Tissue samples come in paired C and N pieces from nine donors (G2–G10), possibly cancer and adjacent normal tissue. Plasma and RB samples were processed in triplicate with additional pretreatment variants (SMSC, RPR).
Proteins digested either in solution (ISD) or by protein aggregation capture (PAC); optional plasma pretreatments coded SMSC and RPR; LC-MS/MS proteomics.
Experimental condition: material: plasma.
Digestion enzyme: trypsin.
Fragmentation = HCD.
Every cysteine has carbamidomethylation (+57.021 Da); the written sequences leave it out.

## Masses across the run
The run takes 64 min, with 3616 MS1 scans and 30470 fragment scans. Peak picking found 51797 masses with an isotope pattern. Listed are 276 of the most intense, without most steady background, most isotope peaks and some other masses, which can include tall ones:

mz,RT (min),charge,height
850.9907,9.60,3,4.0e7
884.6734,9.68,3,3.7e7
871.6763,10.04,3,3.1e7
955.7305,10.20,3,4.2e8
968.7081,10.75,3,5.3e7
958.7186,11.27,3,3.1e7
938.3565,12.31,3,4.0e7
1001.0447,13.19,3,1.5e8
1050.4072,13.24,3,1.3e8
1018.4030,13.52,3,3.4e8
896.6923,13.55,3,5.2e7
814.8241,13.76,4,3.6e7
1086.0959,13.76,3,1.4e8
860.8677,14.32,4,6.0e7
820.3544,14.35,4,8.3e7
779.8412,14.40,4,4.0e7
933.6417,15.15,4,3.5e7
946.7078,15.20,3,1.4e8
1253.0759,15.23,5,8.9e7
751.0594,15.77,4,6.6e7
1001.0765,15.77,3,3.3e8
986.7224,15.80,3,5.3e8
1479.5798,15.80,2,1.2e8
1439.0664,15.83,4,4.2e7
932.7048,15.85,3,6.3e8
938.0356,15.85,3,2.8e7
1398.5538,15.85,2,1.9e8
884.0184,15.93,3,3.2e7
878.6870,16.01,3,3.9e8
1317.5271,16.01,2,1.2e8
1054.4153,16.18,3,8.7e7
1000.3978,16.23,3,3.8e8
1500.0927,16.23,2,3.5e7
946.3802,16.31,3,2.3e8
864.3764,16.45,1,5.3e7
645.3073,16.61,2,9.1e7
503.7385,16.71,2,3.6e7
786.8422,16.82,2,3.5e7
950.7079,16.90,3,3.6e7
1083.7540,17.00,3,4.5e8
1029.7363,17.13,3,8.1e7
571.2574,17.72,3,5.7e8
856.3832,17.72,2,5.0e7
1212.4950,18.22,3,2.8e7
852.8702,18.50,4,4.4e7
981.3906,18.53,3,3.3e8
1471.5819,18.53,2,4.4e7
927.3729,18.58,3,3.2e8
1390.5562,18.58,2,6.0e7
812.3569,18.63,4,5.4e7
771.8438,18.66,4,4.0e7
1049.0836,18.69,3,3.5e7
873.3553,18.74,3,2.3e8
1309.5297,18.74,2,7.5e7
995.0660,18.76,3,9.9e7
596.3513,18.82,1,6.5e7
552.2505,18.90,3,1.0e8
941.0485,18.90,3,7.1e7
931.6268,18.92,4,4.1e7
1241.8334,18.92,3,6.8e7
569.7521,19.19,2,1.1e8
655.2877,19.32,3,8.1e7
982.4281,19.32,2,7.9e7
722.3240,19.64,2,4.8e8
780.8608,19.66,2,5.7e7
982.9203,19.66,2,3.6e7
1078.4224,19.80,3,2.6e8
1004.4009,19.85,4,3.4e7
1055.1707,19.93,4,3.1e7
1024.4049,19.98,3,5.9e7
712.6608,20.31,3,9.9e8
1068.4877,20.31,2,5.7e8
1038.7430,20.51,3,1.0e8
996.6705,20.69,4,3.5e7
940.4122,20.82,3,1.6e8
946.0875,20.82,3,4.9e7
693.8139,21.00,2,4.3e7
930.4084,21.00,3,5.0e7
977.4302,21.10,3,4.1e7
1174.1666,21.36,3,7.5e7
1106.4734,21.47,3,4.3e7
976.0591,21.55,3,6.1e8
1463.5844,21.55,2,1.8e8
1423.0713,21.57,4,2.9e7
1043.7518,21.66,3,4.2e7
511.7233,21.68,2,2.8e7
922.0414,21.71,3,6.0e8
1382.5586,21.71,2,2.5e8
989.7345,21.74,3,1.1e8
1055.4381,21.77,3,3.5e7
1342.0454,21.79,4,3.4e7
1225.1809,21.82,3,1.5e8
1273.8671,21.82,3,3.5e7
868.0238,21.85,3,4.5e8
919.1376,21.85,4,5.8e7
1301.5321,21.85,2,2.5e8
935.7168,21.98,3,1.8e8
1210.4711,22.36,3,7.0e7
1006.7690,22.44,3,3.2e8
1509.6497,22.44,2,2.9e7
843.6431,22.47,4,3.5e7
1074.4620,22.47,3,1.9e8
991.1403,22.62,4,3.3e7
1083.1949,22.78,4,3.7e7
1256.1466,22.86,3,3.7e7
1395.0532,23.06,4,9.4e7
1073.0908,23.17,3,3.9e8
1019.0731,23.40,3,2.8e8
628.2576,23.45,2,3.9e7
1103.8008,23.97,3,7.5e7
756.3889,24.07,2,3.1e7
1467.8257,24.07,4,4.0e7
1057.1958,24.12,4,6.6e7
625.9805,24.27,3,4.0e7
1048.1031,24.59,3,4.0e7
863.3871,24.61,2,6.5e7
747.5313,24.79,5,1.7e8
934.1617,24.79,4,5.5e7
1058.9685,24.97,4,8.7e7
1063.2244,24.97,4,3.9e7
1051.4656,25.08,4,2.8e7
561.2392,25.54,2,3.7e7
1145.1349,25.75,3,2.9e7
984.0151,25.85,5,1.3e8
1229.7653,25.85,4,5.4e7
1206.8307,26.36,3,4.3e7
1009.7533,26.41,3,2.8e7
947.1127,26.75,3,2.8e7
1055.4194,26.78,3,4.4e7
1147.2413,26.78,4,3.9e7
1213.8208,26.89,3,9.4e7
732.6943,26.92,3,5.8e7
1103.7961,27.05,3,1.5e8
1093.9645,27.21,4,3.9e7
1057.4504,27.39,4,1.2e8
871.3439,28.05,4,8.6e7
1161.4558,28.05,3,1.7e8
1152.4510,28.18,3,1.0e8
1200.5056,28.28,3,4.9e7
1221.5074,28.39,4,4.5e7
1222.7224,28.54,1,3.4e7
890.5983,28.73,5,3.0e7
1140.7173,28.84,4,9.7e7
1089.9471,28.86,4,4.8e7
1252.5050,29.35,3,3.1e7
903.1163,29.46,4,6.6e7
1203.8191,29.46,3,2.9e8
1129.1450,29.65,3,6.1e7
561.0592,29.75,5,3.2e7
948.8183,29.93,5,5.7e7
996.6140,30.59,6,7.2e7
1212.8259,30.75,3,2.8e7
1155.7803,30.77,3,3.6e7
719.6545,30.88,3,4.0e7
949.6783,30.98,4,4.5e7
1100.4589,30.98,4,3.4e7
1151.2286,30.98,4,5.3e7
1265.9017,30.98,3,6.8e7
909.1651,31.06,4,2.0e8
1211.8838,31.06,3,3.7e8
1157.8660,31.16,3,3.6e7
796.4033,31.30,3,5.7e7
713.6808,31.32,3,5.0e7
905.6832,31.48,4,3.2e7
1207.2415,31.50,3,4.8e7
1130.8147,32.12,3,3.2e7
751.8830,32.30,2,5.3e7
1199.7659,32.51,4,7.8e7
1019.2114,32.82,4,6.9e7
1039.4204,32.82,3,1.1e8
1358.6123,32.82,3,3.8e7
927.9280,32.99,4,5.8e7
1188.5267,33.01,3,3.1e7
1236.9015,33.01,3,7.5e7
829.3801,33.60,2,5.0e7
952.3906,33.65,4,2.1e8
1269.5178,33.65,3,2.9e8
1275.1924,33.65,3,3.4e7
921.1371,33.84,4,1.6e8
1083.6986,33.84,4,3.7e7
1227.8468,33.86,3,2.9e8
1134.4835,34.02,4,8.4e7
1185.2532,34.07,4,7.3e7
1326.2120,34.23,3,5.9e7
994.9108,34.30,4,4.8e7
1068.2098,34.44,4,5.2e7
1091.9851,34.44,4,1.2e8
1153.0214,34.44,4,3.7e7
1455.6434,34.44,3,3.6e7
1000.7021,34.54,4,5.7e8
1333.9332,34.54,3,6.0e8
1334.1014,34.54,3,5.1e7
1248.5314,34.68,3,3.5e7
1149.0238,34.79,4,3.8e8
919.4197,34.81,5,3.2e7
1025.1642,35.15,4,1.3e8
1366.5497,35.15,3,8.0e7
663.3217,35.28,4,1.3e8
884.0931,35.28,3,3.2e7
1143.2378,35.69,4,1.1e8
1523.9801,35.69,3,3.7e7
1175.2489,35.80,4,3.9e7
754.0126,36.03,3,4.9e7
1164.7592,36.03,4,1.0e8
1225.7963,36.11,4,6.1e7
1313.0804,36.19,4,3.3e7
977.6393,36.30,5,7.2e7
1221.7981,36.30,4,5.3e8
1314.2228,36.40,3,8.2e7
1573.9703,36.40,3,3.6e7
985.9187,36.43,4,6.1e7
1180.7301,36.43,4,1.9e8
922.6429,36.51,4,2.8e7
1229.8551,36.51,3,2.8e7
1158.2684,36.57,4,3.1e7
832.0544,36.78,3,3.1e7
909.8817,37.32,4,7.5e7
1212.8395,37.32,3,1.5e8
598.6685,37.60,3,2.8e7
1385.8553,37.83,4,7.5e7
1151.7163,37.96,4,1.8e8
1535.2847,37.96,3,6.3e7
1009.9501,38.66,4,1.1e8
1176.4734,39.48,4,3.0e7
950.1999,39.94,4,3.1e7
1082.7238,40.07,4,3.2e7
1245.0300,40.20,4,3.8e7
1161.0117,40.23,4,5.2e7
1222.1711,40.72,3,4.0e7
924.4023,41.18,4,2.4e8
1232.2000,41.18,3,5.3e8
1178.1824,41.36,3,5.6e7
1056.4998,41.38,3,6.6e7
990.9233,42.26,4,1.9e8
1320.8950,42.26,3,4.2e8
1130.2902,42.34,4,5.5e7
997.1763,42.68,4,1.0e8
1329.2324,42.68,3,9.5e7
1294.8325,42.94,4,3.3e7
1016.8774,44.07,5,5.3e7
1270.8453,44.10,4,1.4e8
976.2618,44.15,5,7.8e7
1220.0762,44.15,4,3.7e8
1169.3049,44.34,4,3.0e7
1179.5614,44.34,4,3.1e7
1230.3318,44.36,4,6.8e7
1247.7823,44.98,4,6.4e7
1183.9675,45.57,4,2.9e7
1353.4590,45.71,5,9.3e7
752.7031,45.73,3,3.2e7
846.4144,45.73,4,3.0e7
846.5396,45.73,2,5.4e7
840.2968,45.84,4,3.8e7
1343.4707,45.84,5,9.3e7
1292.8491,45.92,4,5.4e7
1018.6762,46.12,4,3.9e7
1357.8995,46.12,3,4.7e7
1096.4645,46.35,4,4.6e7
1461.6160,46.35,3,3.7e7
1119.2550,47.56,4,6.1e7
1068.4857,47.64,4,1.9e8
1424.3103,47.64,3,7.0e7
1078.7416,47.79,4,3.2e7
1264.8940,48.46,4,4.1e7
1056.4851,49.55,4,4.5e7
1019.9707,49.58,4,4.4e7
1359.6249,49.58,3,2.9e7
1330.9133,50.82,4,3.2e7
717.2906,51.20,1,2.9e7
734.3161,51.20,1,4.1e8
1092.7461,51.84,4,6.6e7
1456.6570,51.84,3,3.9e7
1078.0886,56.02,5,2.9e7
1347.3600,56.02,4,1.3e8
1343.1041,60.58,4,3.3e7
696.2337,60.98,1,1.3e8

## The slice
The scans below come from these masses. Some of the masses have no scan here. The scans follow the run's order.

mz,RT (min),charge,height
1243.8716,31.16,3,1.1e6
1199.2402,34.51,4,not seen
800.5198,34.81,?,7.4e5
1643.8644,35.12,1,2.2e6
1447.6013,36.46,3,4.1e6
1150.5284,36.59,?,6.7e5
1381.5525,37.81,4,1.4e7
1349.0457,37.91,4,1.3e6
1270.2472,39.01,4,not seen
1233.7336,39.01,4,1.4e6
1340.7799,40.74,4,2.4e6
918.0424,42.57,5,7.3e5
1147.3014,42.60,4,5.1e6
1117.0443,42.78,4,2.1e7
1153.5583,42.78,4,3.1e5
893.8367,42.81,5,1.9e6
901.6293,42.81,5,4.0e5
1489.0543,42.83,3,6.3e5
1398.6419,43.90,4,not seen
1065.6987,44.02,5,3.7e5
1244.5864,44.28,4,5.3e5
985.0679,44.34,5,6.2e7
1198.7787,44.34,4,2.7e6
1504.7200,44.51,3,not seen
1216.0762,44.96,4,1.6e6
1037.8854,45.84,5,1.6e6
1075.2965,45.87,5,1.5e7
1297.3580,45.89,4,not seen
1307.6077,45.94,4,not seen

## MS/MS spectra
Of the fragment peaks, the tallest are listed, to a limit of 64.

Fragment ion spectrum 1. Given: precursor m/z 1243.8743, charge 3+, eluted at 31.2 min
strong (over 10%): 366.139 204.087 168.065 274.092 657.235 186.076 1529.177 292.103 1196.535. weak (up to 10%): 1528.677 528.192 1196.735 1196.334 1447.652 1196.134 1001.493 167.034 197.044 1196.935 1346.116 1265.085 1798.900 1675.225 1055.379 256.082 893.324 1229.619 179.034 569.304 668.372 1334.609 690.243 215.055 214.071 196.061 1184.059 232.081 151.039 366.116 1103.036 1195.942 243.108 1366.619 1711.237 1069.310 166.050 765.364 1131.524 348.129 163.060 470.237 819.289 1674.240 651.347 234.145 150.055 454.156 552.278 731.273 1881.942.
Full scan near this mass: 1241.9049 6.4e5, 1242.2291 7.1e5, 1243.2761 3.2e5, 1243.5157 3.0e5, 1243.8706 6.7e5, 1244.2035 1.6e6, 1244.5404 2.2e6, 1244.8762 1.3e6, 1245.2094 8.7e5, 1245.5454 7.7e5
Candidate peptides:
* VNQNLVYESGSLNFSK carrying about 1931 Da of N-glycan of unsettled composition | probable, 90%
Peaks accounted for:
234.145  y2
1131.524  y10
569.304  b5
668.372  b6
552.278  b5-NH3
651.347  b6-NH3
168.065  oxonium HexNAc-2H2O
186.076  oxonium HexNAc-H2O
204.087  oxonium HexNAc
366.139  oxonium HexHexNAc
528.192  oxonium Hex2HexNAc
1001.493  Y1²⁺
1103.036  Y2²⁺
1184.059  Y3²⁺
1265.085  Y4²⁺
1346.116  Y5²⁺
1798.900  Y0
243.108  NQ internal
470.237  NQNL internal

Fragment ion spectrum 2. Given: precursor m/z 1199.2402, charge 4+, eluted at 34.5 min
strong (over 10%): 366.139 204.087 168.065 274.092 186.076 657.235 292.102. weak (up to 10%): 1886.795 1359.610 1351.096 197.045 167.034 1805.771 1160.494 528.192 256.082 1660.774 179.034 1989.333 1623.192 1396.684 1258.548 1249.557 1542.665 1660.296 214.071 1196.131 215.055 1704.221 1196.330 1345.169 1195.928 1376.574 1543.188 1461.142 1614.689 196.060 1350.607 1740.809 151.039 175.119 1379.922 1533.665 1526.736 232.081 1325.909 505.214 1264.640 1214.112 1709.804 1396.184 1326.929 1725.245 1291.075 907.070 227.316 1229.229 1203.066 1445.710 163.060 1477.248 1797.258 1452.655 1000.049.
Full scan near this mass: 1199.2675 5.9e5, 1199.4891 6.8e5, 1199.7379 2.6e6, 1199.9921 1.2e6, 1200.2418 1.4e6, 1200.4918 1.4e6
Candidate peptides: not identified

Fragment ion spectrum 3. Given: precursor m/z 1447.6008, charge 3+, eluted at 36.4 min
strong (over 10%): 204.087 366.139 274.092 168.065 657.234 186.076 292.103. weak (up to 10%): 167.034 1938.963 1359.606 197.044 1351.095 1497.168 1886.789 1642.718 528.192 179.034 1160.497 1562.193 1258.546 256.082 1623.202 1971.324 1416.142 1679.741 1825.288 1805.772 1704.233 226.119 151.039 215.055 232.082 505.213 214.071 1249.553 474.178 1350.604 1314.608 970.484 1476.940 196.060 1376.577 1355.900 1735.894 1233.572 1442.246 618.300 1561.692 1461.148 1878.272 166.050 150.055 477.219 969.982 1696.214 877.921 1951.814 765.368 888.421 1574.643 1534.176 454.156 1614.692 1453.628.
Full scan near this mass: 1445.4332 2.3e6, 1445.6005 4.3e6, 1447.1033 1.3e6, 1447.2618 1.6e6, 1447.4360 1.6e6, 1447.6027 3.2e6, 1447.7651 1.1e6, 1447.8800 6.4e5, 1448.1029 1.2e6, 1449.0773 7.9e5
Candidate peptides: no reliable match

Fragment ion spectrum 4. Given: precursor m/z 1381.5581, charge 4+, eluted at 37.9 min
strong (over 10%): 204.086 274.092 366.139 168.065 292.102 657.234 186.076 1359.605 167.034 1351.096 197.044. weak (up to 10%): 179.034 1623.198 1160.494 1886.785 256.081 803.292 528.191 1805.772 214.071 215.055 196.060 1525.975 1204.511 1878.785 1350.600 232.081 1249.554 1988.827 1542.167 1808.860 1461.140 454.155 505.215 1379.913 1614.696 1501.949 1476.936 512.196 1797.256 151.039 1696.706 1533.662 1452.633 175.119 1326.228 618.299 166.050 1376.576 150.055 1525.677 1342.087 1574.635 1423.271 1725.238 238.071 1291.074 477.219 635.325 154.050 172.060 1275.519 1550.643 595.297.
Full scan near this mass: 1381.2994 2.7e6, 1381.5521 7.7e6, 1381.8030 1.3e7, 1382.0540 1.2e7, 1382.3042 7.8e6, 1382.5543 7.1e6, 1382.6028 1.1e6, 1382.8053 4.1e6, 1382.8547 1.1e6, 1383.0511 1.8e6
Candidate peptides: unknown

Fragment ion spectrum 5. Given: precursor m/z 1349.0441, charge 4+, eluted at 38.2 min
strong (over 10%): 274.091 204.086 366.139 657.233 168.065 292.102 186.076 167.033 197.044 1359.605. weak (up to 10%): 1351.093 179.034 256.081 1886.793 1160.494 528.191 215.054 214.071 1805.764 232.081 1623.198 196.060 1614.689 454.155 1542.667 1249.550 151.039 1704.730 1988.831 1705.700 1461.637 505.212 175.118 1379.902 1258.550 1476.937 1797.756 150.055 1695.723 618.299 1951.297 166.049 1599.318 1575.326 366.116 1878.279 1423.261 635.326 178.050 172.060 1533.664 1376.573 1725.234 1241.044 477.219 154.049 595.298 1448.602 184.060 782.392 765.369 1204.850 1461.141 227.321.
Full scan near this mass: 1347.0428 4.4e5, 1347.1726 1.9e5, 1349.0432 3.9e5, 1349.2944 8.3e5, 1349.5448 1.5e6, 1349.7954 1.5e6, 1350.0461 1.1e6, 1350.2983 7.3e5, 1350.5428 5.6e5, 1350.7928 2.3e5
Candidate peptides:
* QQQHLFGSNVTDCSGNFCLFR with an N-glycan of about 2878 Da, composition not settled | probable, 90%
Peaks accounted for:
175.118  y1
595.298  y4
1160.494  y9
1376.573  y11
635.326  b5
782.392  b6
505.212  b4-NH3
618.299  b5-NH3
765.369  b6-NH3
168.065  oxonium HexNAc-2H2O
186.076  oxonium HexNAc-H2O
204.086  oxonium HexNAc
274.091  oxonium NeuAc-H2O
292.102  oxonium NeuAc
366.139  oxonium HexHexNAc
528.191  oxonium Hex2HexNAc
657.233  oxonium HexHexNAcNeuAc
1359.605  Y1²⁺
1461.141  Y2²⁺
1623.198  Y4²⁺
1461.637  Y2²⁺ isotope

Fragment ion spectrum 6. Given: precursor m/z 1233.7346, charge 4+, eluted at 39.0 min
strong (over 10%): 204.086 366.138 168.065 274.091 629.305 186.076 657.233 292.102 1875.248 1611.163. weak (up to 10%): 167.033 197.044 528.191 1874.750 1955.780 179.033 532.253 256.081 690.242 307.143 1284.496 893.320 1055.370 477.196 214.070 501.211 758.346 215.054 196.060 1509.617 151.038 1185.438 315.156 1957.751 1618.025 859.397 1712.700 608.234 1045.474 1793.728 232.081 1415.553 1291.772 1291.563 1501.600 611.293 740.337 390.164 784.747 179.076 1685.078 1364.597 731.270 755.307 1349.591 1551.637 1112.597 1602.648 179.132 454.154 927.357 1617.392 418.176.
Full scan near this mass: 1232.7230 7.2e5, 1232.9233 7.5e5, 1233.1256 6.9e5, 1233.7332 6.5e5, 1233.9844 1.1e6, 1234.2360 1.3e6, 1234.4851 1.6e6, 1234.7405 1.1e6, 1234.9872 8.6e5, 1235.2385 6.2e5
Candidate peptides:
* SPYEMFGDEEVMCLNGN[Glycan:HexNAc4Hex5NeuAc1]WTEPPQCK | probable, 90%
Peaks accounted for:
307.143  y2
532.253  y4
629.305  y5
315.156  y5²⁺
758.346  y6
859.397  y7
1045.474  y8
477.196  b4
608.234  b5
755.307  b6
927.357  b8
1185.438  b10
1284.496  b11
1415.553  b12
418.176  y3-NH3
740.337  y6-H2O
1955.780  b17-H2O
168.065  oxonium HexNAc-2H2O
186.076  oxonium HexNAc-H2O
204.086  oxonium HexNAc
274.091  oxonium NeuAc-H2O
292.102  oxonium NeuAc
366.138  oxonium HexHexNAc
528.191  oxonium Hex2HexNAc
657.233  oxonium HexHexNAcNeuAc
1509.617  Y0²⁺
1611.163  Y1²⁺
1712.700  Y2²⁺
1793.728  Y3²⁺
1874.750  Y4²⁺
390.164  PYE internal
1875.248  Y4²⁺ isotope

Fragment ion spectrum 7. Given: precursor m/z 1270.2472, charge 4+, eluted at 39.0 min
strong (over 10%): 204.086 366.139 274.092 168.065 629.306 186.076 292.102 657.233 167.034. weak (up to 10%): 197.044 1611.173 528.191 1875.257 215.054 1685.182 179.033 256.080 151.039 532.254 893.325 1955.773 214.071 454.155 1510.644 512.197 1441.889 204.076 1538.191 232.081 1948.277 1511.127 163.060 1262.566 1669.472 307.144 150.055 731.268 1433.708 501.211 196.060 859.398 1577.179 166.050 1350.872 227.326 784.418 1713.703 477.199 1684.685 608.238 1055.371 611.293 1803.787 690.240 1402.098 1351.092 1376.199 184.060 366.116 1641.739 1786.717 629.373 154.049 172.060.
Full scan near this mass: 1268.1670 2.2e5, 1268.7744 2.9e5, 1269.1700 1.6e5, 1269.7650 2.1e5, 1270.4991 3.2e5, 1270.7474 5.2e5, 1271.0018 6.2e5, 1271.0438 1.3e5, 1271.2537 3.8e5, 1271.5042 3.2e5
Candidate peptides: no peptide assigned

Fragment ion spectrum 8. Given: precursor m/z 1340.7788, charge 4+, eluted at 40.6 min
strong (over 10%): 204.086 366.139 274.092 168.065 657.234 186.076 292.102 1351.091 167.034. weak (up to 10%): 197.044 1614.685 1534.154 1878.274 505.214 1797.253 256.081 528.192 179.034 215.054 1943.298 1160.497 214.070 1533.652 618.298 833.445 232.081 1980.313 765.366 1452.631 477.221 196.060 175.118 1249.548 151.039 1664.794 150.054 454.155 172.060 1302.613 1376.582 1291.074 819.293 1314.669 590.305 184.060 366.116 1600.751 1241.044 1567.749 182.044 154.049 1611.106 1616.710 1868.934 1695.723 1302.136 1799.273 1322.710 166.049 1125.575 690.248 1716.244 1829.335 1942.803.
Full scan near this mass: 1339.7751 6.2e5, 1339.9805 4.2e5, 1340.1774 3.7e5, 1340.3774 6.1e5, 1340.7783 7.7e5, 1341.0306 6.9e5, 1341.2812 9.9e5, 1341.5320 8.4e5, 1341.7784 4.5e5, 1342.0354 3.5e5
Candidate peptides: unknown

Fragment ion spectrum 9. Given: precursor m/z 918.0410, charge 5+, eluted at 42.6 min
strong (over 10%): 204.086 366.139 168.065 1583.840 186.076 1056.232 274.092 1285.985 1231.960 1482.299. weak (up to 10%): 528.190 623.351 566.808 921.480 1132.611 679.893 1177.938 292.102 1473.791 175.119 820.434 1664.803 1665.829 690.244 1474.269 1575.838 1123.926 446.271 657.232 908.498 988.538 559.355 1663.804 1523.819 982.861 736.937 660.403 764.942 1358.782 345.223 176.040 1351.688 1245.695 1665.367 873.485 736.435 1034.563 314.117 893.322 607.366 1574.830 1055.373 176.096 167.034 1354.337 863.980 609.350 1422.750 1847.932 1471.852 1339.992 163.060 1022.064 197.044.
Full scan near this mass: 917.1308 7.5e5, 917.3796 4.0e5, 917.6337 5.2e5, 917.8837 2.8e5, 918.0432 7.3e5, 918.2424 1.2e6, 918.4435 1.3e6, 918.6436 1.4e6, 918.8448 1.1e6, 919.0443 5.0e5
Candidate peptides:
* LSLHRPALEDLLLGSEANLTCTLTGLR carrying about 1623 Da of N-glycan of unsettled composition | probable, 90%
Peaks accounted for:
175.119  y1
345.223  y3
446.271  y4
559.355  y5
660.403  y6
820.434  y7
921.480  y8
1034.563  y9
607.366  b5
1132.611  b10
566.808  b10²⁺
1245.695  b11
623.351  b11²⁺
1358.782  b12
679.893  b12²⁺
1471.852  b13
736.435  b13²⁺
764.942  b14²⁺
908.498  b17²⁺
1022.064  b19²⁺
863.980  b16-H2O²⁺
168.065  oxonium HexNAc-2H2O
186.076  oxonium HexNAc-H2O
204.086  oxonium HexNAc
366.139  oxonium HexHexNAc
528.190  oxonium Hex2HexNAc
988.538  Y0³⁺
1056.232  Y1³⁺
1123.926  Y2³⁺
1177.938  Y3³⁺
1231.960  Y4³⁺
1285.985  Y5³⁺
1482.299  Y0²⁺
1583.840  Y1²⁺
736.937  b13²⁺ isotope

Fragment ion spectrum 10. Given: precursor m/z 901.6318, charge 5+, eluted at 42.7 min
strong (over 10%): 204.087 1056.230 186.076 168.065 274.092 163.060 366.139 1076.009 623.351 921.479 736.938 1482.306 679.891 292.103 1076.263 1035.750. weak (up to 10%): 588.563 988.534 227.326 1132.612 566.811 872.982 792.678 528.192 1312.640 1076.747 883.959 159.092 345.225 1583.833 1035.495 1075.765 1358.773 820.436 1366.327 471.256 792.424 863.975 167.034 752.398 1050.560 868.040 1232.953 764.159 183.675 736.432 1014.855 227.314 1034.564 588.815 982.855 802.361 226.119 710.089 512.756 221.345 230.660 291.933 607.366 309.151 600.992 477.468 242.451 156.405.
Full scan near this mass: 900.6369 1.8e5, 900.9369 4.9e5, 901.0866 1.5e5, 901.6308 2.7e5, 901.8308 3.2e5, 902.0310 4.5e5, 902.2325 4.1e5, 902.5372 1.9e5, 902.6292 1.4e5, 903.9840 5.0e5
Candidate peptides:
* LSLHRPALEDLLLGSEANLTCTLTGLR carrying about 1541 Da of N-glycan of unsettled composition | probable, 90%
Peaks accounted for:
345.225  y3
820.436  y7
921.479  y8
1034.564  y9
607.366  b5
1132.612  b10
566.811  b10²⁺
623.351  b11²⁺
1358.773  b12
679.891  b12²⁺
736.432  b13²⁺
872.982  b16²⁺
863.975  b16-H2O²⁺
168.065  oxonium HexNAc-2H2O
186.076  oxonium HexNAc-H2O
204.087  oxonium HexNAc
366.139  oxonium HexHexNAc
528.192  oxonium Hex2HexNAc
792.424  Y1⁴⁺
988.534  Y0³⁺
1056.230  Y1³⁺
1482.306  Y0²⁺
1583.833  Y1²⁺
792.678  Y1⁴⁺ isotope

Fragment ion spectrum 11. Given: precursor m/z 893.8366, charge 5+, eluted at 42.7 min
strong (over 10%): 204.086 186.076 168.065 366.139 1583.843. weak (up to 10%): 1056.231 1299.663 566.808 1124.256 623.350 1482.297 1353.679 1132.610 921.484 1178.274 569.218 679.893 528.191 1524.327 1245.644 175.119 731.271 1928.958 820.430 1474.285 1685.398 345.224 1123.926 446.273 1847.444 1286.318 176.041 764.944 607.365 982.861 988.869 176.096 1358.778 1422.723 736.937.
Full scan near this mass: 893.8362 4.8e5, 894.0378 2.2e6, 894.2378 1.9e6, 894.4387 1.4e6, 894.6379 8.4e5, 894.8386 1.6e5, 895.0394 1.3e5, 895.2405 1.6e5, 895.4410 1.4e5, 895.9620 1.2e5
Candidate peptides:
* LSLHRPALEDLLLGSEAN[Glycan:HexNAc5Hex3]LTCTLTGLR | probable, 90%
Peaks accounted for:
175.119  y1
345.224  y3
446.273  y4
820.430  y7
921.484  y8
607.365  b5
1132.610  b10
566.808  b10²⁺
623.350  b11²⁺
1358.778  b12
679.893  b12²⁺
764.944  b14²⁺
168.065  oxonium HexNAc-2H2O
186.076  oxonium HexNAc-H2O
204.086  oxonium HexNAc
366.139  oxonium HexHexNAc
528.191  oxonium Hex2HexNAc
1056.231  Y1³⁺
1123.926  Y2³⁺
1482.297  Y0²⁺
1583.843  Y1²⁺
1847.444  Y4²⁺
1124.256  Y2³⁺ isotope

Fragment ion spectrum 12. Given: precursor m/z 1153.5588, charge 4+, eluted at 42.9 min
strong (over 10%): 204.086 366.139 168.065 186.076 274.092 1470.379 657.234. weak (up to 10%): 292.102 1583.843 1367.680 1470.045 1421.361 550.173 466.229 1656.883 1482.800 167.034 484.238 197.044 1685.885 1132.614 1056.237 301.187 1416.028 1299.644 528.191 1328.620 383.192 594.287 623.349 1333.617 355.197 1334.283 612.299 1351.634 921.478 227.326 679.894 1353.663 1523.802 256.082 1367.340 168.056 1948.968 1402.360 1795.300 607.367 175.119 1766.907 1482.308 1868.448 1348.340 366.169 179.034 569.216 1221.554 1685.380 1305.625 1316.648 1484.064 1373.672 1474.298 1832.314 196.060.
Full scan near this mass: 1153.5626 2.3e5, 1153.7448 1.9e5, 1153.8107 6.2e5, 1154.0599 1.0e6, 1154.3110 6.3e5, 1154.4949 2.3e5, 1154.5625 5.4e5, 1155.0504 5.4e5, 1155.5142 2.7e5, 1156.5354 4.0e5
Candidate peptides:
* LSLHRPALEDLLLGSEANLTCTLTGLR carrying about 1648 Da of N-glycan of unsettled composition | probable, 90%
Peaks accounted for:
175.119  y1
921.478  y8
607.367  b5
1132.614  b10
623.349  b11²⁺
679.894  b12²⁺
168.065  oxonium HexNAc-2H2O
186.076  oxonium HexNAc-H2O
204.086  oxonium HexNAc
366.139  oxonium HexHexNAc
528.191  oxonium Hex2HexNAc
1056.237  Y1³⁺
1482.308  Y0²⁺
1583.843  Y1²⁺
1656.883  Y1+Fuc²⁺
1685.380  Y2²⁺
1482.800  Y0²⁺ isotope
1685.885  Y2²⁺ isotope

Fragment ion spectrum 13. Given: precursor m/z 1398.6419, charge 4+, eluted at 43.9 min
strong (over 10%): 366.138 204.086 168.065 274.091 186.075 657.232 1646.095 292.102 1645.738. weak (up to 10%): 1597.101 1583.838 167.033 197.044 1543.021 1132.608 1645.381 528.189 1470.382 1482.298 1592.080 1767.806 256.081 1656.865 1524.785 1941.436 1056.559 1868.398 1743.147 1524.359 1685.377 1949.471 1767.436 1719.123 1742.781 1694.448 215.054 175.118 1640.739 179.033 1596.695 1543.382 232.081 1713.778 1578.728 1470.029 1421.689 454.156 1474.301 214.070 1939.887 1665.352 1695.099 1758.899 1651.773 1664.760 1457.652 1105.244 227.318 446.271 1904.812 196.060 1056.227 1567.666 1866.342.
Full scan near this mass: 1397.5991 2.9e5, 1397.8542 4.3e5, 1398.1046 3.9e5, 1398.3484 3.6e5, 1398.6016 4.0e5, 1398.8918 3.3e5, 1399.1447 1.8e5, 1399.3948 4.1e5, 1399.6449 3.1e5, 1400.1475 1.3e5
Candidate peptides: unidentified

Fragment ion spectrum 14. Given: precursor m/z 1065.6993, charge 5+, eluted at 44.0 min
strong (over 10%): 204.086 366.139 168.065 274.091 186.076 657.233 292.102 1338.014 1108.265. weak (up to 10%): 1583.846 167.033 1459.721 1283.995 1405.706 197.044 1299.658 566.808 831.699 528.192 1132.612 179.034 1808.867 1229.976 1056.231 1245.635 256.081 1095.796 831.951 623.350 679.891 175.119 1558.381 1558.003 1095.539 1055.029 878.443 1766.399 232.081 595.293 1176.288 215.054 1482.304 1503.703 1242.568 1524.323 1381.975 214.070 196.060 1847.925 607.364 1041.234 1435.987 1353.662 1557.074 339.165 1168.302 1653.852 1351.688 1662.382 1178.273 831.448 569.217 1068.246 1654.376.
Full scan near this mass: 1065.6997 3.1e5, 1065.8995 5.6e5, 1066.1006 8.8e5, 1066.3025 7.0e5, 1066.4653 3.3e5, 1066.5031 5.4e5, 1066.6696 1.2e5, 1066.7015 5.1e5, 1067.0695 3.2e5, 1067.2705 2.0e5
Candidate peptides: not identified

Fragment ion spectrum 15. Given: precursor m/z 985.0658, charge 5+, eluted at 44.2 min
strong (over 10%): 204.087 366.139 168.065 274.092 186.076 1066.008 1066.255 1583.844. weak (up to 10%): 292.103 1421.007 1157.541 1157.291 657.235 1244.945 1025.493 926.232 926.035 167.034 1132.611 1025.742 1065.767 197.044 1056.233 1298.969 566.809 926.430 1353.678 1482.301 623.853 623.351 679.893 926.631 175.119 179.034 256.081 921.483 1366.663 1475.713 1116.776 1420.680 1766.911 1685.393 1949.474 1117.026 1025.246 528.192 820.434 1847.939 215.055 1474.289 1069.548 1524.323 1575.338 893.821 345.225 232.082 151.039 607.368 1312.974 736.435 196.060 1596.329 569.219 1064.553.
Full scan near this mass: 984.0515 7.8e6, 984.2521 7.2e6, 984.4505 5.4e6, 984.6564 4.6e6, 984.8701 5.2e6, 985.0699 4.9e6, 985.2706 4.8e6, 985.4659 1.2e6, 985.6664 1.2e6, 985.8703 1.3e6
Candidate peptides:
* LSLHRPALEDLLLGSEANLTCTLTGLR carrying about 1956 Da of N-glycan of unsettled composition, taking the precursor as the M+2 isotope peak | probable, 90%
Peaks accounted for:
175.119  y1
345.225  y3
820.434  y7
921.483  y8
607.368  b5
1132.611  b10
566.809  b10²⁺
623.351  b11²⁺
679.893  b12²⁺
736.435  b13²⁺
1475.713  y14-NH3
168.065  oxonium HexNAc-2H2O
186.076  oxonium HexNAc-H2O
204.087  oxonium HexNAc
366.139  oxonium HexHexNAc
528.192  oxonium Hex2HexNAc
1056.233  Y1³⁺
1482.301  Y0²⁺
1583.844  Y1²⁺
1685.393  Y2²⁺
623.853  b11²⁺ isotope

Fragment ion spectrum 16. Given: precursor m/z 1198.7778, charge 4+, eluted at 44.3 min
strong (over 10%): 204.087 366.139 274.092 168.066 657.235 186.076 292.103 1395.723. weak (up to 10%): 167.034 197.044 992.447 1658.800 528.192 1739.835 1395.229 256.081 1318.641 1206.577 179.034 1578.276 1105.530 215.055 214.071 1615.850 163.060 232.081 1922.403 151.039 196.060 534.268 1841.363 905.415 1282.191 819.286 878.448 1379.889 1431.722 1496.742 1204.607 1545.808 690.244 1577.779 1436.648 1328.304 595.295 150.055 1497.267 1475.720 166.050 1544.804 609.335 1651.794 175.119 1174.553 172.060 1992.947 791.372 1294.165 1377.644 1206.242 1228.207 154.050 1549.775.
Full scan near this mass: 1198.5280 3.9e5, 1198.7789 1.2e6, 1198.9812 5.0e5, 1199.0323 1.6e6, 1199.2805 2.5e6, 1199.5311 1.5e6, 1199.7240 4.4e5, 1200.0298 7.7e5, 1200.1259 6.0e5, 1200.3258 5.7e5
Candidate peptides:
* GTGN[Glycan:HexNAc4Hex5NeuAc2]DTVLNVALLNVISNQECNIK via the M+1 peak | probable, 90%
Peaks accounted for:
534.268  y4
791.372  y6
905.415  y7
992.447  y8
1105.530  y9
1204.607  y10
1318.641  y11
1431.722  y12
1544.804  y13
1615.850  y14
168.066  oxonium HexNAc-2H2O
186.076  oxonium HexNAc-H2O
204.087  oxonium HexNAc
274.092  oxonium NeuAc-H2O
292.103  oxonium NeuAc
366.139  oxonium HexHexNAc
528.192  oxonium Hex2HexNAc
657.235  oxonium HexHexNAcNeuAc
1496.742  Y2²⁺
1577.779  Y3²⁺
1658.800  Y4²⁺
1739.835  Y5²⁺
1545.808  y13 isotope
1578.276  Y3²⁺ isotope

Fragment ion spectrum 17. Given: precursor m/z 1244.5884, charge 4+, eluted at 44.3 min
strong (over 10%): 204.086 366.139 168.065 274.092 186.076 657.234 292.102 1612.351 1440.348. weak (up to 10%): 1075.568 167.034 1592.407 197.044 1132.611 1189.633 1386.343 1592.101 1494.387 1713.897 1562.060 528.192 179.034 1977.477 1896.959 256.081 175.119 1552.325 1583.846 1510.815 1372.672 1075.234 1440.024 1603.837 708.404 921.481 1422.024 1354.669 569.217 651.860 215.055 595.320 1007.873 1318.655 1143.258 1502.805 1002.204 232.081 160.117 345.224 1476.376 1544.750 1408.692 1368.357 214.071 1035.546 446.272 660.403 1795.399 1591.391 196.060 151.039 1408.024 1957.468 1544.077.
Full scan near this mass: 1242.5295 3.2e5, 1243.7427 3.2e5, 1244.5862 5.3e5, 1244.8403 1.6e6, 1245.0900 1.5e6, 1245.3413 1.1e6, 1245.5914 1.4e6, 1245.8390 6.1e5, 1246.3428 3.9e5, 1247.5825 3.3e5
Candidate peptides: no confident match

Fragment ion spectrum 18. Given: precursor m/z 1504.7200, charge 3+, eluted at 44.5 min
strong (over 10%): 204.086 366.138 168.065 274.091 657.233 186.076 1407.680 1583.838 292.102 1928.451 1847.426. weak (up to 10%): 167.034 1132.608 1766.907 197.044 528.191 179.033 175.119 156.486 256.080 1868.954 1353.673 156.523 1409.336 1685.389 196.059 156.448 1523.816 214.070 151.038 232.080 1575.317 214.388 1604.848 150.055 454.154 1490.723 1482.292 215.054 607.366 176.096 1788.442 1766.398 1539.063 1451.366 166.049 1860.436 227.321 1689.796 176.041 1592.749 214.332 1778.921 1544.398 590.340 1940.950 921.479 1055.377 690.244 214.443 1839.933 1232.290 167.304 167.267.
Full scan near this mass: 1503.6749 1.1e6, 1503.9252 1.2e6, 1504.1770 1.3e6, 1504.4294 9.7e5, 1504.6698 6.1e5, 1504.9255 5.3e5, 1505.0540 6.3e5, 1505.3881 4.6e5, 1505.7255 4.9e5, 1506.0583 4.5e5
Candidate peptides: unknown

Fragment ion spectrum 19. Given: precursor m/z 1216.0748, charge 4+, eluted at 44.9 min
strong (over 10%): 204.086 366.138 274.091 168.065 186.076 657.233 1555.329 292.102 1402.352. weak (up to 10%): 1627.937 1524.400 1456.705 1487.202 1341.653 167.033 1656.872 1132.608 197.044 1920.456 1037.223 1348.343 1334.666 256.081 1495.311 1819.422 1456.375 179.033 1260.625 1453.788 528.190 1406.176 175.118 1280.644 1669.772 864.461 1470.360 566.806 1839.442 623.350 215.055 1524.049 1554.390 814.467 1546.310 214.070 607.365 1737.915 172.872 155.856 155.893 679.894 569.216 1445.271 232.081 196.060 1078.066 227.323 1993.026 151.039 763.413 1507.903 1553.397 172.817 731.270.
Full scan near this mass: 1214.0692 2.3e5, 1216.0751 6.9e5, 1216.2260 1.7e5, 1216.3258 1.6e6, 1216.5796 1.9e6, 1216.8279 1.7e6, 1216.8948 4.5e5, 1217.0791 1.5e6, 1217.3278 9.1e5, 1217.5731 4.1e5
Candidate peptides: unidentified

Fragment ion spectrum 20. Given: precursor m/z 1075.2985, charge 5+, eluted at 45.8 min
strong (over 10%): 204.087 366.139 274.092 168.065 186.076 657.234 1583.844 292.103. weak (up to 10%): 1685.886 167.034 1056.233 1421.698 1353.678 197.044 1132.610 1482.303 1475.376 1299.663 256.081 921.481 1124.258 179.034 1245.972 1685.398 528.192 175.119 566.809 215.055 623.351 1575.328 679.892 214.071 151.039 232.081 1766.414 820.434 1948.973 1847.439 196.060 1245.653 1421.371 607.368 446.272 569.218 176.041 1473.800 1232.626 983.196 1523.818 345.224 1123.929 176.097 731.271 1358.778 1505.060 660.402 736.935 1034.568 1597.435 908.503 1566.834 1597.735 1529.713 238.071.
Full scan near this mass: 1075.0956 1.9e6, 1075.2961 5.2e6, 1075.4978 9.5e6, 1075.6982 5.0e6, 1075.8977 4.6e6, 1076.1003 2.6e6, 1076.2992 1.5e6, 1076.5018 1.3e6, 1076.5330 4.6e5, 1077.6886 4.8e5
Candidate peptides:
* LSLHRPALEDLLLGSEAN[Glycan:HexNAc5Hex5NeuAc2]LTCTLTGLR via the M+1 peak | probable, 90%
Peaks accounted for:
175.119  y1
345.224  y3
446.272  y4
660.402  y6
820.434  y7
921.481  y8
1034.568  y9
607.368  b5
1132.610  b10
566.809  b10²⁺
623.351  b11²⁺
1358.778  b12
679.892  b12²⁺
908.503  b17²⁺
168.065  oxonium HexNAc-2H2O
186.076  oxonium HexNAc-H2O
204.087  oxonium HexNAc
274.092  oxonium NeuAc-H2O
292.103  oxonium NeuAc
366.139  oxonium HexHexNAc
528.192  oxonium Hex2HexNAc
657.234  oxonium HexHexNAcNeuAc
1056.233  Y1³⁺
1123.929  Y2³⁺
1482.303  Y0²⁺
1583.844  Y1²⁺
1766.414  Y3²⁺
1847.439  Y4²⁺
1124.258  Y2³⁺ isotope

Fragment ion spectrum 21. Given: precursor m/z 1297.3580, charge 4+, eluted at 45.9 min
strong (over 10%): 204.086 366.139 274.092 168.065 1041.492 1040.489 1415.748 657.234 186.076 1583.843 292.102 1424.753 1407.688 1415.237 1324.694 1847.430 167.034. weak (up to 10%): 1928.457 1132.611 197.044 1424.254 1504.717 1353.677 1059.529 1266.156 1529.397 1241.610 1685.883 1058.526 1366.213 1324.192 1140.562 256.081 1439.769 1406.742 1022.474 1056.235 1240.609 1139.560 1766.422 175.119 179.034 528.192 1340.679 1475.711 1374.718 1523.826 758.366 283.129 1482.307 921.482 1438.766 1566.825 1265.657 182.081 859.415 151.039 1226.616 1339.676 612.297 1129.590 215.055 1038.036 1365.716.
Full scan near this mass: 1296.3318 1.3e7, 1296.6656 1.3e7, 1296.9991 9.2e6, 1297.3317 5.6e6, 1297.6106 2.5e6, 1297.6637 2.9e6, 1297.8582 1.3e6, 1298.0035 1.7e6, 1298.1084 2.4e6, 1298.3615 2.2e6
Candidate peptides: no peptide assigned

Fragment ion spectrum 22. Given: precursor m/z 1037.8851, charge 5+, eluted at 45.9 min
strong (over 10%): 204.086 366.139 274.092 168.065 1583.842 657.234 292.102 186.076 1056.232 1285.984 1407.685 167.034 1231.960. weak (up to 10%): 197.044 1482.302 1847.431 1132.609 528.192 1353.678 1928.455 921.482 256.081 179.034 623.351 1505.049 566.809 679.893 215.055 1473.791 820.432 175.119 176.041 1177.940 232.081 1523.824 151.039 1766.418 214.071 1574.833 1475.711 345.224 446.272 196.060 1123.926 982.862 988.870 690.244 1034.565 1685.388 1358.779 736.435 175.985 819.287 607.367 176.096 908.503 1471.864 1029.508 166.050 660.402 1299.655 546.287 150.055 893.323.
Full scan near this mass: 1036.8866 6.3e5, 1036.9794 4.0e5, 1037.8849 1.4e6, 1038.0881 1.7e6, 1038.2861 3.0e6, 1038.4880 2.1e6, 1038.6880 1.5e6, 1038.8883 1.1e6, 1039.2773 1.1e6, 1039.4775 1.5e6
Candidate peptides:
* LSLHRPALEDLLLGSEANLTCTLTGLR carrying about 2222 Da of N-glycan of unsettled composition | probable, 90%
Peaks accounted for:
175.119  y1
345.224  y3
446.272  y4
660.402  y6
820.432  y7
921.482  y8
1034.565  y9
607.367  b5
1132.609  b10
566.809  b10²⁺
623.351  b11²⁺
1358.779  b12
679.893  b12²⁺
1471.864  b13
736.435  b13²⁺
908.503  b17²⁺
1475.711  y14-NH3
168.065  oxonium HexNAc-2H2O
186.076  oxonium HexNAc-H2O
204.086  oxonium HexNAc
274.092  oxonium NeuAc-H2O
292.102  oxonium NeuAc
366.139  oxonium HexHexNAc
528.192  oxonium Hex2HexNAc
657.234  oxonium HexHexNAcNeuAc
1056.232  Y1³⁺
1123.926  Y2³⁺
1177.940  Y3³⁺
1231.960  Y4³⁺
1285.984  Y5³⁺
1482.302  Y0²⁺
1583.842  Y1²⁺
1685.388  Y2²⁺
1766.418  Y3²⁺
1847.431  Y4²⁺
1928.455  Y5²⁺

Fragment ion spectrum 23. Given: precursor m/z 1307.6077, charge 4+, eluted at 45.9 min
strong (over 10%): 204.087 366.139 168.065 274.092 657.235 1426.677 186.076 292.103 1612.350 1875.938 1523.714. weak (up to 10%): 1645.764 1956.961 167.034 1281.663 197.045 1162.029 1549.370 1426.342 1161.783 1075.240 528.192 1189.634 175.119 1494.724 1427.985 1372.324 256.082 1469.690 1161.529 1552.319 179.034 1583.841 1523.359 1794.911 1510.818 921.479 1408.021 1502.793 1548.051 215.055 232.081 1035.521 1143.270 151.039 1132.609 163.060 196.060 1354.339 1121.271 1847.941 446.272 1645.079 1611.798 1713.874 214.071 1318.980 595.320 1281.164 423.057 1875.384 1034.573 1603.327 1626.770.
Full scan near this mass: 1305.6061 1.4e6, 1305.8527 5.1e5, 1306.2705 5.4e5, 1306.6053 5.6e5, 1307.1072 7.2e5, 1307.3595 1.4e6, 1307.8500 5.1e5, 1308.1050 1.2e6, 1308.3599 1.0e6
Candidate peptides: unassigned

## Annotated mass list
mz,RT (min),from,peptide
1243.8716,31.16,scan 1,"VNQNLVYESGSLNFSK, glycosylated (about 1931 Da of glycan, composition uncertain)"
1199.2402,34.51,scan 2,no label
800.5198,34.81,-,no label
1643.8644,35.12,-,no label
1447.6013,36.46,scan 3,no label
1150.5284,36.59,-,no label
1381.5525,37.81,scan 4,no label
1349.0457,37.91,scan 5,"QQQHLFGSNVTDCSGNFCLFR, glycosylated (about 2878 Da of glycan, composition uncertain)"
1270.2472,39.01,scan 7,no label
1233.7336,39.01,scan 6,SPYEMFGDEEVMCLNGN[Glycan:HexNAc4Hex5NeuAc1]WTEPPQCK
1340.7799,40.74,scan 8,no label
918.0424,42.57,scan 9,"LSLHRPALEDLLLGSEANLTCTLTGLR, glycosylated (about 1623 Da of glycan, composition uncertain)"
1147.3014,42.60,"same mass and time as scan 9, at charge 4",LSLHRPALEDLLLGSEANLTCTLTGLR plus an N-glycan near 1623 Da; its composition is open
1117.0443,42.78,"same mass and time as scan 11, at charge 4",LSLHRPALEDLLLGSEAN[Glycan:HexNAc5Hex3]LTCTLTGLR
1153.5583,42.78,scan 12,"LSLHRPALEDLLLGSEANLTCTLTGLR with an N-glycan of about 1648 Da, composition not settled"
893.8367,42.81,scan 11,LSLHRPALEDLLLGSEAN[Glycan:HexNAc5Hex3]LTCTLTGLR
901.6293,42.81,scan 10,LSLHRPALEDLLLGSEANLTCTLTGLR plus an N-glycan near 1541 Da; its composition is open
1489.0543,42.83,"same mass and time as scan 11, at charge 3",LSLHRPALEDLLLGSEAN[Glycan:HexNAc5Hex3]LTCTLTGLR
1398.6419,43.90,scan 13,no label
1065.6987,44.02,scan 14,no label
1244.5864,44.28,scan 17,no label
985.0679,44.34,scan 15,"LSLHRPALEDLLLGSEANLTCTLTGLR with an N-glycan of about 1956 Da, composition not settled, taking the precursor as the M+2 isotope peak"
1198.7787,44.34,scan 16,GTGN[Glycan:HexNAc4Hex5NeuAc2]DTVLNVALLNVISNQECNIK via the M+1 peak
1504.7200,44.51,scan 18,no label
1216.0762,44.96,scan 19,no label
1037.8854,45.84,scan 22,"LSLHRPALEDLLLGSEANLTCTLTGLR with an N-glycan of about 2222 Da, composition not settled"
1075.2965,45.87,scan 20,LSLHRPALEDLLLGSEAN[Glycan:HexNAc5Hex5NeuAc2]LTCTLTGLR via the M+1 peak
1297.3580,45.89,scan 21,no label
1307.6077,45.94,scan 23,no label